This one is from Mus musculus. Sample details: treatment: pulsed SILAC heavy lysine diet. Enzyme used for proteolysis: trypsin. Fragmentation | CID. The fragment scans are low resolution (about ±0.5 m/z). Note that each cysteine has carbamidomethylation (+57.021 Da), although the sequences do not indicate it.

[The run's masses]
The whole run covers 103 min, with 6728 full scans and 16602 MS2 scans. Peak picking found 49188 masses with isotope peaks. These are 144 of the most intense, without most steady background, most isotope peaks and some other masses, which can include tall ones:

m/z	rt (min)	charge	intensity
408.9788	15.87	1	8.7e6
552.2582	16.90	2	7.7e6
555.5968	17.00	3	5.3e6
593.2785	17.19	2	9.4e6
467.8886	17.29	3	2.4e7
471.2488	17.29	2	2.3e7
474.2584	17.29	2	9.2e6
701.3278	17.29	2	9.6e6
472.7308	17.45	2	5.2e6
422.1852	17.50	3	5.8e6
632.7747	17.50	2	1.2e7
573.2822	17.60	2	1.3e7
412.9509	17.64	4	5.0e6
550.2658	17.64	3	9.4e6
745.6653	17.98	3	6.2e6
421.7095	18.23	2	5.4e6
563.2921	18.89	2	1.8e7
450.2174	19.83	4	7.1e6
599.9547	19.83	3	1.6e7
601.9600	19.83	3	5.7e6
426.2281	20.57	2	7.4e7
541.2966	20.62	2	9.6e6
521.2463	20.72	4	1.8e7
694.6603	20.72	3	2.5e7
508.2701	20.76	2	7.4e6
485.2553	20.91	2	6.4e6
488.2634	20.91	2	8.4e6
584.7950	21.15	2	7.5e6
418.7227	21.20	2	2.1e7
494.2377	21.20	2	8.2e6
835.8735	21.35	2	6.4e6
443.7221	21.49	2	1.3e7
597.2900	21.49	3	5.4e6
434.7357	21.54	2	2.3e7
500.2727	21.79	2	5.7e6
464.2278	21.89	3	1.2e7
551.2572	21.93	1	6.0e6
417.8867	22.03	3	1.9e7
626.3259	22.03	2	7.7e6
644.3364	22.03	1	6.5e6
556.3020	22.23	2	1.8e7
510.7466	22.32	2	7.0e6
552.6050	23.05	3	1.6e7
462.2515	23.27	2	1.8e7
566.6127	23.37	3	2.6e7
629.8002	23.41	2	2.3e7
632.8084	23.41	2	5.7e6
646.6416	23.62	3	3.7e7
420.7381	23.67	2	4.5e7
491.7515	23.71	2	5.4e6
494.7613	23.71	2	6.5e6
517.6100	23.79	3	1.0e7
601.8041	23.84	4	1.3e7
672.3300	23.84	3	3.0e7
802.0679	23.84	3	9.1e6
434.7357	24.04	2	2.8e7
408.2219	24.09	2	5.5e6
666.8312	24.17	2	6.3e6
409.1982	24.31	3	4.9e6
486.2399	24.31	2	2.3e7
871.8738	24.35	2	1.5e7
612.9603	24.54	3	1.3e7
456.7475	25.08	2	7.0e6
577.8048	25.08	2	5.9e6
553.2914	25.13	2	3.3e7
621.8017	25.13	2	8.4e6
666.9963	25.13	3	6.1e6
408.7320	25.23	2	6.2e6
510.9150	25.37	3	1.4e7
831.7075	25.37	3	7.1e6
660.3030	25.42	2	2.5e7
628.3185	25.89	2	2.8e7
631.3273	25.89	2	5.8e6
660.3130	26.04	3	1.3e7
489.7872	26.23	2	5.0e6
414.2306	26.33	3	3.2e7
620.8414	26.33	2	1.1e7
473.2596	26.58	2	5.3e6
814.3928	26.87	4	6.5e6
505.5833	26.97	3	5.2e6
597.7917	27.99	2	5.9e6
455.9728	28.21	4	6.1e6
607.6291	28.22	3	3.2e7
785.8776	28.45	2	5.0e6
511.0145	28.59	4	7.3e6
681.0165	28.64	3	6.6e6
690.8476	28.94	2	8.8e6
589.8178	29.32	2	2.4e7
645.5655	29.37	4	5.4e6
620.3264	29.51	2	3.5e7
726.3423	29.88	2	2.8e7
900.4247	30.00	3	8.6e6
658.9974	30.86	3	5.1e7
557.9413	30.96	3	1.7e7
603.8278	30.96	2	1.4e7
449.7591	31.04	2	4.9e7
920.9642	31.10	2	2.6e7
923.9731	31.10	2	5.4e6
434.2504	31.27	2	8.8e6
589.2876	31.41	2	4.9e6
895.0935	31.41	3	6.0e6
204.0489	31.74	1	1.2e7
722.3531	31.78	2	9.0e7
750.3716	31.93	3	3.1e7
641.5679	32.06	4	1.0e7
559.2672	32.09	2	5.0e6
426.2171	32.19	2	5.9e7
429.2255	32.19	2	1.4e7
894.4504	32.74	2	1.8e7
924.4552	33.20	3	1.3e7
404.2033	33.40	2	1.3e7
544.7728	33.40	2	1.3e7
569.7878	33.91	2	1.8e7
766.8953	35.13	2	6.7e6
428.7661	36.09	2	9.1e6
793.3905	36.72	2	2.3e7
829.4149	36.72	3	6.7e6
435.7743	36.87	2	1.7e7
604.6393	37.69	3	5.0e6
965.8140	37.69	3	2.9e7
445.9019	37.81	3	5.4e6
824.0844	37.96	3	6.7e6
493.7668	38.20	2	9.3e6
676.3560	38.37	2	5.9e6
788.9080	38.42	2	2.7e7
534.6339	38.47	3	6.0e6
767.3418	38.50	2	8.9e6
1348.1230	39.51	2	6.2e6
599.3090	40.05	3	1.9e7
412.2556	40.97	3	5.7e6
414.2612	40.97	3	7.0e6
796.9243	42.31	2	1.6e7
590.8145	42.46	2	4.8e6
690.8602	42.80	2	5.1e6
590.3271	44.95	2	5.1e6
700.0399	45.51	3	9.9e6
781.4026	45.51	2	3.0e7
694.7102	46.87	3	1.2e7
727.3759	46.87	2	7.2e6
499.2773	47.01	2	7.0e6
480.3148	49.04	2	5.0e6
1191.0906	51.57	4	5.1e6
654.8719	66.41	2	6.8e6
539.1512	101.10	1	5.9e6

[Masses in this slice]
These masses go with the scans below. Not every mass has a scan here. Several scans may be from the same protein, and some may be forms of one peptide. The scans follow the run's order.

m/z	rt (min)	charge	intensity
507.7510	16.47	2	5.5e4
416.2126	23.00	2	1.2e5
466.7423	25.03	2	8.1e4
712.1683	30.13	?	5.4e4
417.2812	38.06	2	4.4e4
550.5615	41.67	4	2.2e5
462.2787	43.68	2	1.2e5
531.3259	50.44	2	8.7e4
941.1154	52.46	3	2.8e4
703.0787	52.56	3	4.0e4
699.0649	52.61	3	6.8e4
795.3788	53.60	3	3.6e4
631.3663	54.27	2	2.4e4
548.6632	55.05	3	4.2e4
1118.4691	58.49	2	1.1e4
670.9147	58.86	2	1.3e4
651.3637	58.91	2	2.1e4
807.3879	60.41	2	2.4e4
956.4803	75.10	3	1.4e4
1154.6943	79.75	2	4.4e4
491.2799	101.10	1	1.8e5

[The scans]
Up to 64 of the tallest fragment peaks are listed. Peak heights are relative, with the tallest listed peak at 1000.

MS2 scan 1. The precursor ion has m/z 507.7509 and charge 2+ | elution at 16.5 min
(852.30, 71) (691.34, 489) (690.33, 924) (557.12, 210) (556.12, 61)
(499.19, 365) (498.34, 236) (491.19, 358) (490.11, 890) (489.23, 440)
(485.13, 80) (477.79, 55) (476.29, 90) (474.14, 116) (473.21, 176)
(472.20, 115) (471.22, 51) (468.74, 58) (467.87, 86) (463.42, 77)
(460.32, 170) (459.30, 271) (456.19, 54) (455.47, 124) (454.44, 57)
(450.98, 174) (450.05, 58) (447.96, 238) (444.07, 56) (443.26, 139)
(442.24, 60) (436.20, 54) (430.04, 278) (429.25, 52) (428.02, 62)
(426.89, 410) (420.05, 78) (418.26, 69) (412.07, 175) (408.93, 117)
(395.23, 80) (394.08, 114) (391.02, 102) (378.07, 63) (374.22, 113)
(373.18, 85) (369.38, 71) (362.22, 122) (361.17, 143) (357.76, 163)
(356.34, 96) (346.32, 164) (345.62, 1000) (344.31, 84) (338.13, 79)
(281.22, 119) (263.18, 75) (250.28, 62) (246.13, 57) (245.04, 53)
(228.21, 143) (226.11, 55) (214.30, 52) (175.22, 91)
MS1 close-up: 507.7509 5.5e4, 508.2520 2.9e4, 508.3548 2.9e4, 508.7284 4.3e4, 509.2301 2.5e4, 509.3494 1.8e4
Plausible peptides:
1. NLQAEYDR[Label:13C(6)] | 35%
2. something unlisted | 65%
Protein: Dystrophin (Dmd, P11531), if the peptide is right
Annotation:
* 228.21 = b2+
* 338.13 = b3-H2O+
* 356.34 = b3+
* 450.98 = y7++
* 459.30 = y3+
* 499.19 = precursor-H2O++

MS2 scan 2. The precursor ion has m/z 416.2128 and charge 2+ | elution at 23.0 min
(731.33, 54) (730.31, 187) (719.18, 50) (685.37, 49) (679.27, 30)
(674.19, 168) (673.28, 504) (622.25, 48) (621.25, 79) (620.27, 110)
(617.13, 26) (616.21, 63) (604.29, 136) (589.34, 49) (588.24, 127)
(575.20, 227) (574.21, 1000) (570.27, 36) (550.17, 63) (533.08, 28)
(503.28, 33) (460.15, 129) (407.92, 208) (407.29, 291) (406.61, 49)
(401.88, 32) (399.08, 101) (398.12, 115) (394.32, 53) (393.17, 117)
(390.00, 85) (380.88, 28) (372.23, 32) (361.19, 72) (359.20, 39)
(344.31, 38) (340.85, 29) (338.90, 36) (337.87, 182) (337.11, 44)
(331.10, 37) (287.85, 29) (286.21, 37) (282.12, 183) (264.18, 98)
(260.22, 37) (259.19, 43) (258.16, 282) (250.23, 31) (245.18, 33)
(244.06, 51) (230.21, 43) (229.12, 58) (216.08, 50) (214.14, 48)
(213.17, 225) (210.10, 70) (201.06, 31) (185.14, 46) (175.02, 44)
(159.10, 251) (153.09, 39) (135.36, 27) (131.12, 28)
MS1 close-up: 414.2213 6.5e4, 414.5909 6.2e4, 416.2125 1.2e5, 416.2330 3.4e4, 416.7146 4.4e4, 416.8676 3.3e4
Plausible peptides:
1. TGVYEEK[Label:13C(6)] | 98%
Protein: Calnexin (Canx, P35564)
Annotation:
* 131.12 = a2+
* 153.09 = y1+
* 159.10 = b2+
* 258.16 = b3+
* 264.18 = y2-H2O+
* 282.12 = y2+
* 393.17 = y3-H2O+ or a4+
* 407.29 = precursor-H2O++
* 550.17 = b5+
* 574.21 = y4+
* 575.20 = y4+ isotope
* 673.28 = y5+
* 674.19 = y5+ isotope
* 679.27 = b6+
* 730.31 = y6+
* 731.33 = y6+ isotope

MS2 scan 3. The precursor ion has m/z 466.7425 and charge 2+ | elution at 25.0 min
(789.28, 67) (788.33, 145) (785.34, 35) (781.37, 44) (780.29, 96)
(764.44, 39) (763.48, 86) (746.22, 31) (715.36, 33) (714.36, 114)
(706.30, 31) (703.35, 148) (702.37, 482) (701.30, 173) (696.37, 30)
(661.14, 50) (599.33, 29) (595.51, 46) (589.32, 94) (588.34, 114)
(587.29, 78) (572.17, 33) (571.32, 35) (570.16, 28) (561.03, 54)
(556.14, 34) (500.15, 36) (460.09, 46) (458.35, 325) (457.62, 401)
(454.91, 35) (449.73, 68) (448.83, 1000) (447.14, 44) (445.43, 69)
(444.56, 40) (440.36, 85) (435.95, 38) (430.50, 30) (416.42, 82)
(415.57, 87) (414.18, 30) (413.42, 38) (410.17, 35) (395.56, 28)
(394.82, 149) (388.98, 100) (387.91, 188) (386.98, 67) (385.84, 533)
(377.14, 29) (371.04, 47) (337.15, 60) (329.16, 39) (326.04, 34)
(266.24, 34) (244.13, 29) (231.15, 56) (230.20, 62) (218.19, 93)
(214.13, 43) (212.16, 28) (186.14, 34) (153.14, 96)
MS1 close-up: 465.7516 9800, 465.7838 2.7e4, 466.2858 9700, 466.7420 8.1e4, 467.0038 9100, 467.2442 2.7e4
Plausible peptides:
1. GSSNSYAIK[Label:13C(6)] | 99%
Protein: Small ribosomal subunit protein uS7 (Rps5, P97461)
Annotation:
* 153.14 = y1+
* 266.24 = y2+
* 337.15 = y3+
* 385.84 = y7-H2O++
* 394.82 = y7++
* 457.62 = precursor-H2O++
* 587.29 = y5+
* 701.30 = y6+
* 780.29 = b8+
* 781.37 = b8+ isotope
* 788.33 = y7+
* 789.28 = y7+ isotope

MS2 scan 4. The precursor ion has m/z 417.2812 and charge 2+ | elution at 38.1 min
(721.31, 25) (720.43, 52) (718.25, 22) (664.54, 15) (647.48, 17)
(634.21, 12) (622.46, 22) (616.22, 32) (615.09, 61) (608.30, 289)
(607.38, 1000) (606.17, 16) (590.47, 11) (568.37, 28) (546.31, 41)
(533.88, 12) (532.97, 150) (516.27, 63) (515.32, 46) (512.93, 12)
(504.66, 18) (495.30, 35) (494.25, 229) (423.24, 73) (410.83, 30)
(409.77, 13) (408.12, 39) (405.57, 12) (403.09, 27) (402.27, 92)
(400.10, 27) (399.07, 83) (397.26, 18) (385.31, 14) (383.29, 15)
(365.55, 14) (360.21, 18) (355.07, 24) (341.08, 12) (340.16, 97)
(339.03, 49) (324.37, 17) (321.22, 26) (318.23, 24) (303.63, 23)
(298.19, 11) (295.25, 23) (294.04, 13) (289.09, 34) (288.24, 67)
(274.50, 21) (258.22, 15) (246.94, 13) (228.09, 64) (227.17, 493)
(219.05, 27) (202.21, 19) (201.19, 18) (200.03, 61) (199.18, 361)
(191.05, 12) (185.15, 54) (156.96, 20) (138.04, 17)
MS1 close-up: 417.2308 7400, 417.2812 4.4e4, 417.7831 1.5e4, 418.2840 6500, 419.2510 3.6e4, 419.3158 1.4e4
Plausible peptides:
1. ILLAVNGK[Label:13C(6)] | 50%
2. IILAVNGK[Label:13C(6)] | 50%
These differ only by I and L, which have the same mass.
Protein: Membrane-associated progesterone receptor component 2 (Pgrmc2, Q80UU9) (or a close relative)
Annotation (first sequence):
* 199.18 = a2+
* 227.17 = b2+
* 340.16 = b3+
* 423.24 = y4+
* 494.25 = y5+
* 495.30 = y5+ isotope
* 607.38 = y6+
* 608.30 = y6+ isotope
* 720.43 = y7+
* 721.31 = y7+ isotope

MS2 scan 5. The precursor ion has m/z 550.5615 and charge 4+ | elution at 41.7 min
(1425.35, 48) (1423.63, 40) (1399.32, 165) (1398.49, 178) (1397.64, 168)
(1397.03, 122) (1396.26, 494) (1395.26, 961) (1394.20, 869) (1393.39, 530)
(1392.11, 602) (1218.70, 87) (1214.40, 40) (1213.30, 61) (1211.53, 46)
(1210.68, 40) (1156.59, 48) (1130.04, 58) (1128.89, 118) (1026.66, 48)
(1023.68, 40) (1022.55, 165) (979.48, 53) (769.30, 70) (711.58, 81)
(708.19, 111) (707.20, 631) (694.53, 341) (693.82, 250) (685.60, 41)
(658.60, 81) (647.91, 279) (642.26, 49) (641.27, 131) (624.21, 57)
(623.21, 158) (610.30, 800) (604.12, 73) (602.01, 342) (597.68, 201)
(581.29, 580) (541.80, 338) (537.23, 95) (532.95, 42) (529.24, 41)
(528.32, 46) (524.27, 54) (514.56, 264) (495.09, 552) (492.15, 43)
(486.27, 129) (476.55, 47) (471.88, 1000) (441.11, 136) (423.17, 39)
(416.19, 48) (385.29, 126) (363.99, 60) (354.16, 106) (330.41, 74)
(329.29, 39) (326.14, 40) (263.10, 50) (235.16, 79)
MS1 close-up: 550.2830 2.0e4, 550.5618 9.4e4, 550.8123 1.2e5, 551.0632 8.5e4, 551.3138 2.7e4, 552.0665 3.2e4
Plausible peptides: no peptide assigned

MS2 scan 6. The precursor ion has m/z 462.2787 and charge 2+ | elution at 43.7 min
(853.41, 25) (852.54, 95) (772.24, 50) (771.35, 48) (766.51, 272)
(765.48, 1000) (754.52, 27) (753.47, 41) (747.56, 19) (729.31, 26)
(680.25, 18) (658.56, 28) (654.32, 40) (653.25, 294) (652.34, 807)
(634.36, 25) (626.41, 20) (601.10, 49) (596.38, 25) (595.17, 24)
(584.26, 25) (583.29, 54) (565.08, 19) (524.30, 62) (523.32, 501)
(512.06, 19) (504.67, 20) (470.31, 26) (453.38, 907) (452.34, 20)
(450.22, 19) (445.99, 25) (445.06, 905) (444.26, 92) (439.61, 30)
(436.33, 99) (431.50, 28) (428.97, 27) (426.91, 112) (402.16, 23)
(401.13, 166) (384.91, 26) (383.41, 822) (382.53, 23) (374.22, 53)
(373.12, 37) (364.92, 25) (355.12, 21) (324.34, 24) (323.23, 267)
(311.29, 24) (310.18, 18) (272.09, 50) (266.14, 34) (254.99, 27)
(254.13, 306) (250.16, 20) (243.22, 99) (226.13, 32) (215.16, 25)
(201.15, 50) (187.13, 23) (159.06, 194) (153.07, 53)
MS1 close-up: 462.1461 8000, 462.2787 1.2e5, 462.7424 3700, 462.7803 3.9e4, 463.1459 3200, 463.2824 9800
Plausible peptides:
1. ASLESLGLK[Label:13C(6)] | 99%
Protein: Serpin B5 (Serpinb5, P70124)
Annotation:
* 153.07 = y1+
* 159.06 = b2+
* 254.13 = b3-H2O+
* 266.14 = y2+
* 272.09 = b3+
* 323.23 = y3+
* 383.41 = y7++
* 401.13 = b4+
* 402.16 = b4+ isotope
* 426.91 = y8++
* 436.33 = y4+
* 453.38 = precursor-H2O++
* 523.32 = y5+
* 524.30 = y5+ isotope
* 583.29 = b6-H2O+
* 584.26 = b6-H2O+ isotope
* 634.36 = y6-H2O+
* 652.34 = y6+
* 653.25 = y6+ isotope
* 753.47 = b8-H2O+
* 765.48 = y7+
* 766.51 = y7+ isotope
* 771.35 = b8+
* 852.54 = y8+
* 853.41 = y8+ isotope

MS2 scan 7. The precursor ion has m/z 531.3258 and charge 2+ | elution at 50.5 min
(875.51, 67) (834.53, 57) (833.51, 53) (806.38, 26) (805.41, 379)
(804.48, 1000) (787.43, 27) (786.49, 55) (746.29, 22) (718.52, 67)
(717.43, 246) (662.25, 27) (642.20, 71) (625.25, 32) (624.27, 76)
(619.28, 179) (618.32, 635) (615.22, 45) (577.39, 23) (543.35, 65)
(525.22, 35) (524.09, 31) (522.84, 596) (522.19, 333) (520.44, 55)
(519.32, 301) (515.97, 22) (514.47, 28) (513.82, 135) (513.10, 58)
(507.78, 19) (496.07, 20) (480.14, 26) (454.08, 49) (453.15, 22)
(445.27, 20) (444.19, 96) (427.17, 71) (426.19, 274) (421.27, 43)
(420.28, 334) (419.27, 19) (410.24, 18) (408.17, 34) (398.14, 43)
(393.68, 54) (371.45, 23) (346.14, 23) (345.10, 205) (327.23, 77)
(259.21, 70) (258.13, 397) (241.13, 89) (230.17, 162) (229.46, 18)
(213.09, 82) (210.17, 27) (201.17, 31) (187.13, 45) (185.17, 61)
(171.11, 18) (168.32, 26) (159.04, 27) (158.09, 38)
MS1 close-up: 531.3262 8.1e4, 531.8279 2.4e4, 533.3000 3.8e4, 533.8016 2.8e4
Plausible peptides:
1. WASVVVPLGK[Label:13C(6)] | 99%
Protein: H-2 class I histocompatibility antigen, Q10 alpha chain (H2-Q10, P01898) (or a close relative)
Annotation:
* 210.17 = y2+
* 230.17 = a2+
* 258.13 = b2+
* 345.10 = b3+
* 420.28 = y4+
* 421.27 = y4+ isotope
* 426.19 = b4-H2O+
* 444.19 = b4+
* 445.27 = b4+ isotope
* 519.32 = y5+
* 520.44 = y5+ isotope
* 522.19 = precursor-H2O++
* 525.22 = b5-H2O+
* 543.35 = b5+
* 618.32 = y6+
* 619.28 = y6+ isotope
* 624.27 = b6-H2O+
* 625.25 = b6-H2O+ isotope
* 717.43 = y7+
* 718.52 = y7+ isotope
* 786.49 = y8-H2O+
* 804.48 = y8+
* 805.41 = y8+ isotope
* 834.53 = b8-H2O+
* 875.51 = y9+

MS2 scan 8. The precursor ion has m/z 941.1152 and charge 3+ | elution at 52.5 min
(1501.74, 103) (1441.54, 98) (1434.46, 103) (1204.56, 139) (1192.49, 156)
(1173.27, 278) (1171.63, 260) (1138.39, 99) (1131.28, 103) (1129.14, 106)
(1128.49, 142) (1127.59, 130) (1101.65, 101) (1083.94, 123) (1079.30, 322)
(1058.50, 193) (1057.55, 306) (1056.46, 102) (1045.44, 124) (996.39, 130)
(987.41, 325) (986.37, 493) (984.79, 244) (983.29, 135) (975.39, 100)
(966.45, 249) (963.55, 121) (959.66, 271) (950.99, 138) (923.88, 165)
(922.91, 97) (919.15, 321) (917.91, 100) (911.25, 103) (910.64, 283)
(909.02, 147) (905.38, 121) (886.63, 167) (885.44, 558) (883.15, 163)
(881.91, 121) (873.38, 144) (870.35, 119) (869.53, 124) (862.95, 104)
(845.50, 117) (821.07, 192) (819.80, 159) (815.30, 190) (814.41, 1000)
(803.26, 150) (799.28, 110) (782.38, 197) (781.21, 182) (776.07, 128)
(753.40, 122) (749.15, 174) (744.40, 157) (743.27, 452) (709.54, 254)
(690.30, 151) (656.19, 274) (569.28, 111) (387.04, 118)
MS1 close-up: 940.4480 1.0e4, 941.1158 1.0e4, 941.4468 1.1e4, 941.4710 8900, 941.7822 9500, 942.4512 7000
Plausible peptides:
1. EK[Label:13C(6)]LCYVALDFENEM[Oxidation]ATAASSSSLEK[Label:13C(6)] | 99%
Protein: Actin, alpha skeletal muscle (Acta1, P68134) (or a close relative)
Annotation:
* 569.28 = y5+
* 656.19 = y6+
* 743.27 = y7+
* 744.40 = y7+ isotope
* 782.38 = b6-NH3+
* 799.28 = b6+
* 814.41 = y8+
* 815.30 = y8+ isotope
* 883.15 = b14++
* 885.44 = y9+
* 886.63 = y9+ isotope
* 966.45 = b8-NH3+
* 983.29 = b8+
* 986.37 = y10+
* 987.41 = y10+ isotope
* 1057.55 = y11+
* 1058.50 = y11+ isotope
* 1083.94 = b19++
* 1204.56 = y12+

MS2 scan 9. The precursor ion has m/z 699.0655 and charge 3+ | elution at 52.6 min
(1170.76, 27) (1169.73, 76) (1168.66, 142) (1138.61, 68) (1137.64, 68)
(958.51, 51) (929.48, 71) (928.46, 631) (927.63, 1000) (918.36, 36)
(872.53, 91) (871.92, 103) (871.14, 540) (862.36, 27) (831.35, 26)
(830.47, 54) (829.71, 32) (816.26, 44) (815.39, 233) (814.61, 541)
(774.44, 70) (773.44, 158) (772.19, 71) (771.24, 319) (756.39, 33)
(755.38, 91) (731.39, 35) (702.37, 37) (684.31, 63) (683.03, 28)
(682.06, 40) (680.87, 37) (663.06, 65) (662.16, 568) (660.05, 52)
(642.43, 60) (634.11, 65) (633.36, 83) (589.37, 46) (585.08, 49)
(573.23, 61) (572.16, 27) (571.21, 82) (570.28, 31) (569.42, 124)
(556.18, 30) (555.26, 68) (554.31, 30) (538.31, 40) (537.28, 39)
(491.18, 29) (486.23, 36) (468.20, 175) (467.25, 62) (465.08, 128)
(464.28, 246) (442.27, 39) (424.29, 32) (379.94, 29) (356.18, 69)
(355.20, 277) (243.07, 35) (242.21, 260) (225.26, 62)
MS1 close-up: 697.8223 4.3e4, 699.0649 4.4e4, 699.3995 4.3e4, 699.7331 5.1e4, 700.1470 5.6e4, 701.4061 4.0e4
Plausible peptides:
1. IQILSFAGKPLPQESPIEK | 99%
Protein: Amine oxidase [copper-containing] 3 (Aoc3, O70423)
Annotation:
* 242.21 = b2+
* 355.20 = b3+
* 356.18 = b3+ isotope
* 464.28 = y8++
* 468.20 = b4+ or y4-H2O+
* 486.23 = y4+
* 538.31 = b5-NH3+
* 569.42 = y10++
* 573.23 = y5+
* 585.08 = b11++
* 633.36 = y11++ or b12++
* 662.16 = y12++
* 755.38 = b7-H2O+
* 771.24 = y14++
* 773.44 = b7+
* 774.44 = b7+ isotope
* 814.61 = y15++
* 871.14 = y16++
* 927.63 = y17++ or y8+
* 958.51 = b9+
* 1137.64 = y10+
* 1168.66 = b11+
* 1169.73 = b11+ isotope

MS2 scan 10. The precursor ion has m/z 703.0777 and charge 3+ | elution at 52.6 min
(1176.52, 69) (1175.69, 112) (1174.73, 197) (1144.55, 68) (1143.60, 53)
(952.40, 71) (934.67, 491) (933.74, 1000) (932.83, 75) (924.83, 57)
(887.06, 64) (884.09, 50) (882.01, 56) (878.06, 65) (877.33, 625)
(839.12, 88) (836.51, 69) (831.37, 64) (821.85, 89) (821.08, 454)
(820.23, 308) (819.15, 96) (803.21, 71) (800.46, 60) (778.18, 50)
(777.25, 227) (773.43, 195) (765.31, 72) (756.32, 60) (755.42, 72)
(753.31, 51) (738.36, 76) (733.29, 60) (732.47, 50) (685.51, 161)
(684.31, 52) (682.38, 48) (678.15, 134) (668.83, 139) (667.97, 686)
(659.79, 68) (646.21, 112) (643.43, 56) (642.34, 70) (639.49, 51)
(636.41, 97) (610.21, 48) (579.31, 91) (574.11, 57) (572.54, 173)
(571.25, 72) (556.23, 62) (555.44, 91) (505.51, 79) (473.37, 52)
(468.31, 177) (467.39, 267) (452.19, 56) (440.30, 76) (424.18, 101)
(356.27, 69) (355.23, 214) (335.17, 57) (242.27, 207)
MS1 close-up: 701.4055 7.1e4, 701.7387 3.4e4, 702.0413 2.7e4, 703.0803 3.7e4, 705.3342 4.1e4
Compared with scan 9, the neutral mass is about 12.04 Da heavier. Recurring here: that scan's b2+, b3+ and b7+. Moved by the same mass, divided by the ion's charge: that scan's y12++ to 667.97, y14++ to 777.25, y15++ to 820.23, y16++ to 877.33.
Plausible peptides:
1. IQILSFAGK[Label:13C(6)]PLPQESPIEK[Label:13C(6)] | 99%
Protein: Amine oxidase [copper-containing] 3 (Aoc3, O70423)
Annotation:
* 242.27 = b2+
* 355.23 = b3+
* 356.27 = b3+ isotope
* 467.39 = y8++
* 555.44 = b5+
* 572.54 = y10++
* 579.31 = y5+
* 636.41 = b12++
* 639.49 = y11++
* 667.97 = y12++
* 684.31 = b6-H2O+
* 755.42 = b7-H2O+
* 773.43 = b7+
* 777.25 = y14++
* 820.23 = y15++
* 836.51 = y7+
* 877.33 = y16++
* 933.74 = y17++
* 1143.60 = y10+
* 1174.73 = b11+
* 1175.69 = b11+ isotope

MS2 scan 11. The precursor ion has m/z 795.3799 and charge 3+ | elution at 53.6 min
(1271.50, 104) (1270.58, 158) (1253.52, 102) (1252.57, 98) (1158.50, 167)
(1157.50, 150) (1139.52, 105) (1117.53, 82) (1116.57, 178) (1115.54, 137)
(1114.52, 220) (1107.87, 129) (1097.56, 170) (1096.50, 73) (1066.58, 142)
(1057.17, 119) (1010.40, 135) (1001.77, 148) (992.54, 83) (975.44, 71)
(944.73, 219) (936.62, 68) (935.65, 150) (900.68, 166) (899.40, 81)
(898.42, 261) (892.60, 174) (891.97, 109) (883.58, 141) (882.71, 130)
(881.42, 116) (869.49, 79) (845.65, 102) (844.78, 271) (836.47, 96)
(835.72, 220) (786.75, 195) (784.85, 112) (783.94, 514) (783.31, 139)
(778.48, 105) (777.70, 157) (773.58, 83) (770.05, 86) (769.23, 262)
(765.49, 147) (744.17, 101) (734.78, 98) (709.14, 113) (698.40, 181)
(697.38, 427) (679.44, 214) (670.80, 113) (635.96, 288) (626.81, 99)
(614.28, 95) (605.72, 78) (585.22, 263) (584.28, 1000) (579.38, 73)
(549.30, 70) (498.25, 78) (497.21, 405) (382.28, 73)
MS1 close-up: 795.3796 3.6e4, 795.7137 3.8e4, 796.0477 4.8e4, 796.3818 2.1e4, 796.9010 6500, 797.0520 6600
Plausible peptides:
1. ELTDGHFEDILSENSISDQTK[Label:13C(6)] | 99%
Protein: Serpin B5 (Serpinb5, P70124)
Annotation:
* 382.28 = y3+
* 497.21 = y4+
* 579.38 = b10++
* 584.28 = y5+
* 585.22 = y5+ isotope
* 614.28 = y11++
* 626.81 = b11-H2O++
* 635.96 = b11++
* 679.44 = b12++ or y6-H2O+
* 697.38 = y6+
* 698.40 = y6+ isotope
* 734.78 = b13-H2O++
* 744.17 = b13++
* 783.94 = y14-H2O++
* 881.42 = y8-NH3+
* 891.97 = b16-H2O++
* 898.42 = y8+
* 899.40 = y8+ isotope
* 944.73 = b17++
* 1096.50 = y10-H2O+
* 1114.52 = y10+
* 1115.54 = y10+ isotope
* 1116.57 = b20++
* 1139.52 = b10-H2O+
* 1157.50 = b10+
* 1252.57 = b11-H2O+
* 1270.58 = b11+
* 1271.50 = b11+ isotope

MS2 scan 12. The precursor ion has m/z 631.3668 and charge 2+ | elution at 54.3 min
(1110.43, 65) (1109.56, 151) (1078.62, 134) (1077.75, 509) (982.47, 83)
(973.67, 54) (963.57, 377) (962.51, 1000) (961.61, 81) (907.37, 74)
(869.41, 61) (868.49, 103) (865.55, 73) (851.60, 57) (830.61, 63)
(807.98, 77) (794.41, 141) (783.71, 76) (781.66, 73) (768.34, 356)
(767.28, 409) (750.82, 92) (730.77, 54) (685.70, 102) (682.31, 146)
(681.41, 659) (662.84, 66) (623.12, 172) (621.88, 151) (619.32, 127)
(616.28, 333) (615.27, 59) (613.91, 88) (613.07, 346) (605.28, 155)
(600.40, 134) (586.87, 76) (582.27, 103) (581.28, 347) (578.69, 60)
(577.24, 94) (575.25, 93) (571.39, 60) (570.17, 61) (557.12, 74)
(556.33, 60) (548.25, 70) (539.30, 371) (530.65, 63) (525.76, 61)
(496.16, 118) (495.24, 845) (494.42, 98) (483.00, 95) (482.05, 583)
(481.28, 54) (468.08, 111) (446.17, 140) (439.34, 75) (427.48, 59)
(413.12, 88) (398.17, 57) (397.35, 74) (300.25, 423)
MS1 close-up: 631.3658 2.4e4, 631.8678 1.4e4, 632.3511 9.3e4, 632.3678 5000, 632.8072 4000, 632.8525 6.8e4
Plausible peptides:
1. ALDPALWTIQK[Label:13C(6)] | 99%
Protein: Amine oxidase [copper-containing] 3 (Aoc3, O70423)
Annotation:
* 300.25 = b3+
* 468.08 = b5+
* 482.05 = y8++
* 495.24 = y4+
* 496.16 = y4+ isotope
* 539.30 = y9++
* 581.28 = b6+
* 582.27 = b6+ isotope
* 681.41 = y5+
* 682.31 = y5+ isotope
* 767.28 = b7+
* 794.41 = y6+
* 865.55 = y7+
* 868.49 = b8+
* 869.41 = b8+ isotope
* 962.51 = y8+
* 963.57 = y8+ isotope
* 1077.75 = y9+
* 1078.62 = y9+ isotope
* 1109.56 = b10+
* 1110.43 = b10+ isotope

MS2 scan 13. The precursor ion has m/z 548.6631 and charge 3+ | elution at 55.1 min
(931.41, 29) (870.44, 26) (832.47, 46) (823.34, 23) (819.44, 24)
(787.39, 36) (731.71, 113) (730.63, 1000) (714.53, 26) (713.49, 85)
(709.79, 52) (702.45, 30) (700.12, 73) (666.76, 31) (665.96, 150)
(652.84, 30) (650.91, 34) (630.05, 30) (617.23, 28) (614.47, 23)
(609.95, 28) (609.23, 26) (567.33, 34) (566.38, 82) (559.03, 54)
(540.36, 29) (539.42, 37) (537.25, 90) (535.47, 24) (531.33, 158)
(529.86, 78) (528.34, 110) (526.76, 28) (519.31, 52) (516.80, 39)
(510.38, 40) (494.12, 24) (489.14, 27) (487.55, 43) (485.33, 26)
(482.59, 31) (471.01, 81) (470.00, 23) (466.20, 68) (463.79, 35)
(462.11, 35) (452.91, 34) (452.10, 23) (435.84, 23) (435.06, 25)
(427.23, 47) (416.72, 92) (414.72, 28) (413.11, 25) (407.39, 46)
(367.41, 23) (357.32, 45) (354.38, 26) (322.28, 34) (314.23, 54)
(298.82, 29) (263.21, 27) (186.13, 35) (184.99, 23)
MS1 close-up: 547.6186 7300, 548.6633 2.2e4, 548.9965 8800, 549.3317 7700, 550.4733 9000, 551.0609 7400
Plausible peptides:
1. ALELTGLK[Label:13C(6)]VFGNEIK[Label:13C(6)] | 99%
Protein: Nucleolin (Ncl, P09405)
Annotation:
* 314.23 = b3+
* 416.72 = b8++
* 427.23 = b4+
* 528.34 = b5+
* 531.33 = b10-NH3++ or b10-H2O++
* 566.38 = y5+
* 665.96 = y12++
* 713.49 = y6+
* 714.53 = y6+ isotope
* 730.63 = y13++
* 832.47 = b8+

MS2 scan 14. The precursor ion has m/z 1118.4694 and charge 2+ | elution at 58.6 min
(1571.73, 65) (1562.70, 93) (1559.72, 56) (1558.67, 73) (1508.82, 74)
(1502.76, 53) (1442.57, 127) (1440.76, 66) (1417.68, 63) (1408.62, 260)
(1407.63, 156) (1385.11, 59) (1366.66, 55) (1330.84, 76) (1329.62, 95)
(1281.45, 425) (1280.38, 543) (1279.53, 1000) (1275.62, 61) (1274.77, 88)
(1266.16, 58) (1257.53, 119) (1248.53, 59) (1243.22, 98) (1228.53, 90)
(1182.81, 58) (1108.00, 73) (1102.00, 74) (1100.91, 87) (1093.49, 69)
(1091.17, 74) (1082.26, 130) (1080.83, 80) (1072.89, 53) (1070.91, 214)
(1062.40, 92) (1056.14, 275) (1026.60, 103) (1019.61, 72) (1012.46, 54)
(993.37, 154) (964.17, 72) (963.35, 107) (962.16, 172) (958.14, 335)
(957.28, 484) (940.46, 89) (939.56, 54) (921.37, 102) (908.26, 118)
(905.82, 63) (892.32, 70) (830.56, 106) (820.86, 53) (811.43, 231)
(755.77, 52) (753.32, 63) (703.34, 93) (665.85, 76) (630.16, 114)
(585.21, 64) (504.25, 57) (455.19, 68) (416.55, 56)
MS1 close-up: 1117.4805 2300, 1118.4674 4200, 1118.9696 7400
Plausible peptides:
1. SIQSSYYQPGYSSGFCGSNF | 90%
Protein: Keratin-associated protein 15-1 (Krtap15-1, Q9QZU5) (or a close relative)
Annotation:
* 811.43 = b7-H2O+
* 939.56 = b8-H2O+
* 940.46 = b8-NH3+
* 957.28 = b8+
* 958.14 = b8+ isotope
* 962.16 = y9+
* 963.35 = y9+ isotope
* 1026.60 = a9+
* 1093.49 = b10-H2O+
* 1257.53 = b11-NH3+
* 1274.77 = b11+
* 1275.62 = b11+ isotope
* 1279.53 = y12+
* 1280.38 = y12+ isotope
* 1407.63 = y13+

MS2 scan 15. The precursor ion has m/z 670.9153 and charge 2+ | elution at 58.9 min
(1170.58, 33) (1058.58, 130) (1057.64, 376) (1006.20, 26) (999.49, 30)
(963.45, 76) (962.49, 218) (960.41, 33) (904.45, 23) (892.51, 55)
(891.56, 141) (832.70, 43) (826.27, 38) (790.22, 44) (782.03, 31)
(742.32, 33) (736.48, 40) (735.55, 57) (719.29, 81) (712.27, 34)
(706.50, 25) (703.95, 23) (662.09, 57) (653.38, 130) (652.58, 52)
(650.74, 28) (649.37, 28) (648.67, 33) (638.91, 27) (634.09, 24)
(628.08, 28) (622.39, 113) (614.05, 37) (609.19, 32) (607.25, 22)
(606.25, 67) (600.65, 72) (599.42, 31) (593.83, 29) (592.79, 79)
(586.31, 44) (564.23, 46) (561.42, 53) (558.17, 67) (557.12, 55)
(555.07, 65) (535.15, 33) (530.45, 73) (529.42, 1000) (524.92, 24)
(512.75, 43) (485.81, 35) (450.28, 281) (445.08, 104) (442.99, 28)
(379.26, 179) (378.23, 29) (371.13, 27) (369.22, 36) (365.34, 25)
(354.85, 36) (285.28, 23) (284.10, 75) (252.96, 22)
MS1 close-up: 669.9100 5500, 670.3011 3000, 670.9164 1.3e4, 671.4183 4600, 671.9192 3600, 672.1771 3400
Plausible peptides:
1. GLIPQLIGVAPEK[Label:13C(6)] | 98%
Protein: Electrogenic aspartate/glutamate antiporter SLC25A12, mitochondrial (Slc25a12, Q8BH59) (or a close relative)
Annotation:
* 284.10 = b3+
* 379.26 = y3+
* 450.28 = y4+
* 529.42 = y10++
* 606.25 = y6+
* 607.25 = y6+ isotope
* 622.39 = b6+
* 719.29 = y7+
* 735.55 = b7+
* 891.56 = b9+
* 892.51 = b9+ isotope
* 962.49 = b10+
* 963.45 = b10+ isotope
* 1057.64 = y10+
* 1058.58 = y10+ isotope

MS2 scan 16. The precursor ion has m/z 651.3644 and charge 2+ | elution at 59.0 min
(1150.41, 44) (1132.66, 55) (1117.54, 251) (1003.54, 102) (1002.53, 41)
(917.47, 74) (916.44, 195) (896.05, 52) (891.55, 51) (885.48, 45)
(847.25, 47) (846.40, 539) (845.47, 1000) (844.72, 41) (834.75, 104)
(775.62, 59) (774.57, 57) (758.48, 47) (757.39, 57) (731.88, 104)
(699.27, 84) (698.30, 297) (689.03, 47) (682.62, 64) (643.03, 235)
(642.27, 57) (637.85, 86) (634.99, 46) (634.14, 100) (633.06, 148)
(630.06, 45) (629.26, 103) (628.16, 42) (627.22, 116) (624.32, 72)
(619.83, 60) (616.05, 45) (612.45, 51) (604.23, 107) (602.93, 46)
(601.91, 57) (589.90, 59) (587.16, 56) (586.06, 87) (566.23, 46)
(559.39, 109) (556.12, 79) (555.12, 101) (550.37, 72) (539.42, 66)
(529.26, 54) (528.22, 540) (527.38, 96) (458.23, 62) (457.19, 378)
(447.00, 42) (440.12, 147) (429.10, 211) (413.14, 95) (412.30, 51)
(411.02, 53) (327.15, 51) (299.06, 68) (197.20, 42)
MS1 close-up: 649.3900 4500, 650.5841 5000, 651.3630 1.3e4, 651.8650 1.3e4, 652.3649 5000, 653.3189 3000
Plausible peptides:
1. LANSAFAVDLFK[Label:13C(6)] | 99%
Protein: Serpin B5 (Serpinb5, P70124)
Annotation:
* 299.06 = b3+
* 413.14 = y3+
* 429.10 = a5+
* 440.12 = b5-NH3+
* 457.19 = b5+
* 458.23 = b5+ isotope
* 528.22 = y4+
* 529.26 = y4+ isotope
* 559.39 = y10++
* 604.23 = b6+
* 627.22 = y5+
* 628.16 = y5+ isotope
* 642.27 = precursor-H2O++
* 698.30 = y6+
* 699.27 = y6+ isotope
* 757.39 = b8-NH3+
* 845.47 = y7+
* 846.40 = y7+ isotope
* 916.44 = y8+
* 917.47 = y8+ isotope
* 1002.53 = b10+
* 1003.54 = y9+
* 1117.54 = y10+

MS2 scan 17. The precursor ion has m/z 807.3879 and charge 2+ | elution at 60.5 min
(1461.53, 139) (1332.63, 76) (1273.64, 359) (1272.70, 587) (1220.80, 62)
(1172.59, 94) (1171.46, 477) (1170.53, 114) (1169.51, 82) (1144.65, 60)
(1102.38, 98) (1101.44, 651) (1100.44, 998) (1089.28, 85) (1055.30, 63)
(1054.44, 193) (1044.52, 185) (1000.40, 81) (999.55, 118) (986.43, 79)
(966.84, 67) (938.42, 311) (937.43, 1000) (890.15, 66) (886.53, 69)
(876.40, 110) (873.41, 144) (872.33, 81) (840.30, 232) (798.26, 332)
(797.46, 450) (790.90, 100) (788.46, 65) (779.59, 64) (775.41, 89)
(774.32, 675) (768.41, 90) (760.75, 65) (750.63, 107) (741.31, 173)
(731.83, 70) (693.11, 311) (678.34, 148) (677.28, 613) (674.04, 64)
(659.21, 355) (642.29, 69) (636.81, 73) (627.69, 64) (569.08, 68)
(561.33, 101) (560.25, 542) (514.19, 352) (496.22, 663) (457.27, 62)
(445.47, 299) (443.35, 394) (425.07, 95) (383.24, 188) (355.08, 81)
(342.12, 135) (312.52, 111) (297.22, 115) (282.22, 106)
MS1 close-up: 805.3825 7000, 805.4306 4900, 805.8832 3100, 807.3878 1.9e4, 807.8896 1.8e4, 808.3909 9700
Plausible peptides:
1. DLLTAYYDVDYEK[Label:13C(6)] | 99%
Protein: Protein disulfide-isomerase A3 (Pdia3, P27773)
Annotation:
* 282.22 = y2+
* 342.12 = b3+
* 425.07 = b4-H2O+
* 443.35 = b4+
* 496.22 = b5-H2O+
* 514.19 = b5+
* 560.25 = y4+
* 561.33 = y4+ isotope
* 627.69 = y10-H2O++
* 636.81 = y10++
* 642.29 = y5-NH3+
* 659.21 = y5+
* 677.28 = b6+
* 678.34 = b6+ isotope
* 693.11 = y11++
* 774.32 = y6+
* 775.41 = y6+ isotope
* 840.30 = b7+
* 937.43 = y7+
* 938.42 = y7+ isotope
* 1054.44 = b9+
* 1055.30 = b9+ isotope
* 1100.44 = y8+
* 1101.44 = y8+ isotope
* 1169.51 = b10+
* 1171.46 = y9+
* 1172.59 = y9+ isotope
* 1272.70 = y10+
* 1273.64 = y10+ isotope
* 1332.63 = b11+
* 1461.53 = b12+

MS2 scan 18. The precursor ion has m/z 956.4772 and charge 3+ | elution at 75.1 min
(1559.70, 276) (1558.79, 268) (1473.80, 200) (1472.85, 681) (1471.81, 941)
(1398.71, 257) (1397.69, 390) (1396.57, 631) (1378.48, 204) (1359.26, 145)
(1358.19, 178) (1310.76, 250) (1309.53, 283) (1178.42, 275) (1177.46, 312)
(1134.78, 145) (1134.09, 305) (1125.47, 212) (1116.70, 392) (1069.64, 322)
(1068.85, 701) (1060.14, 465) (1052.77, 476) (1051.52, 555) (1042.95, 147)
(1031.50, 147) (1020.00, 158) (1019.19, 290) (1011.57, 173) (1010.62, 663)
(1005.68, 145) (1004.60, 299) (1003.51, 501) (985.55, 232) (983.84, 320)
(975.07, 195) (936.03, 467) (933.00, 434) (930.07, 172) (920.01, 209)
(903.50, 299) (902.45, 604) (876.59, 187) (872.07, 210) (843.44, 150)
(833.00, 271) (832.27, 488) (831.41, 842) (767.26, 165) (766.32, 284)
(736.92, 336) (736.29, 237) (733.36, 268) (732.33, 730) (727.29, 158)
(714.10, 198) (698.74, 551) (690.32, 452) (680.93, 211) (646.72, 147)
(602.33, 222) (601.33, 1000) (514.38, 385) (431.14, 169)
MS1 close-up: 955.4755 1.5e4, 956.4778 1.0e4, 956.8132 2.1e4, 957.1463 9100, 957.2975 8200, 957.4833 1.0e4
Plausible peptides:
1. THPSQSQPFADLSPEELTAVMSFLTK[Label:13C(6)] | 90%
Protein: Amine oxidase [copper-containing] 3 (Aoc3, O70423)
Annotation:
* 514.38 = y4+
* 601.33 = y5+
* 602.33 = y5+ isotope
* 698.74 = b13++
* 732.33 = y6+
* 733.36 = y6+ isotope
* 736.29 = y13++
* 766.32 = b7+
* 767.26 = b7+ isotope
* 831.41 = y7+
* 832.27 = y7+ isotope
* 876.59 = b16++
* 902.45 = y8+
* 903.50 = y8+ isotope
* 933.00 = b17++
* 983.84 = b18++
* 985.55 = y9-H2O+
* 1003.51 = y9+
* 1004.60 = y9+ isotope
* 1019.19 = b19++
* 1051.52 = y19++
* 1068.85 = b20++
* 1116.70 = y10+
* 1125.47 = b21-NH3++ or b21-H2O++
* 1134.09 = b21++
* 1177.46 = b22++
* 1309.53 = b12+
* 1358.19 = b25++
* 1396.57 = b13+
* 1397.69 = b13+ isotope
* 1471.81 = y13+
* 1472.85 = y13+ isotope
* 1558.79 = y14+
* 1559.70 = y14+ isotope

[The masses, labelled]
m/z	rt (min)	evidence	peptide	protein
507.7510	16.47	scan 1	NLQAEYDR[Label:13C(6)] (only a guess)	Dmd, if the peptide is right
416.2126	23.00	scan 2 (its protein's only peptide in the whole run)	TGVYEEK[Label:13C(6)]	Canx (rests on one peptide)
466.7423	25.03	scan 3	GSSNSYAIK[Label:13C(6)]	Rps5
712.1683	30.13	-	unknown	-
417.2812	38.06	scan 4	ILLAVNGK[Label:13C(6)] (I or L uncertain)	Pgrmc2 (or a close relative)
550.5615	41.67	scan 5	unknown	-
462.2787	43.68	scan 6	ASLESLGLK[Label:13C(6)]	Serpinb5
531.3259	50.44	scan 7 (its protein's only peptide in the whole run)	WASVVVPLGK[Label:13C(6)]	H2-Q10 (or a close relative) (rests on one peptide)
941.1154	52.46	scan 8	EK[Label:13C(6)]LCYVALDFENEM[Oxidation]ATAASSSSLEK[Label:13C(6)]	Acta1 (or a close relative)
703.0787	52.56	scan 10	IQILSFAGK[Label:13C(6)]PLPQESPIEK[Label:13C(6)]	Aoc3
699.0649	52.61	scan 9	IQILSFAGKPLPQESPIEK	Aoc3
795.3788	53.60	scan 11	ELTDGHFEDILSENSISDQTK[Label:13C(6)]	Serpinb5
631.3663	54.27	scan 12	ALDPALWTIQK[Label:13C(6)]	Aoc3
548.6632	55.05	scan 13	ALELTGLK[Label:13C(6)]VFGNEIK[Label:13C(6)]	Ncl
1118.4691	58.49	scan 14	SIQSSYYQPGYSSGFCGSNF	Krtap15-1 (or a close relative)
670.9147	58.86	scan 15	GLIPQLIGVAPEK[Label:13C(6)]	Slc25a12 (or a close relative)
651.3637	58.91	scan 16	LANSAFAVDLFK[Label:13C(6)]	Serpinb5
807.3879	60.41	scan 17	DLLTAYYDVDYEK[Label:13C(6)]	Pdia3
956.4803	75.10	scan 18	THPSQSQPFADLSPEELTAVMSFLTK[Label:13C(6)]	Aoc3
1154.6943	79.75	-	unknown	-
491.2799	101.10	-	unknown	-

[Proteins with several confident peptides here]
- Scans 6, 11 and 16: 3 peptides of Serpin B5 (Serpinb5, P70124). These scans cover residues 6-17, 138-158 and 286-294 of its 375 residues.
- Scans 9, 10, 12 and 18: 3 peptides of Amine oxidase [copper-containing] 3 (Aoc3, O70423). These scans cover residues 52-77, 253-263 and 605-623 of its 765 residues.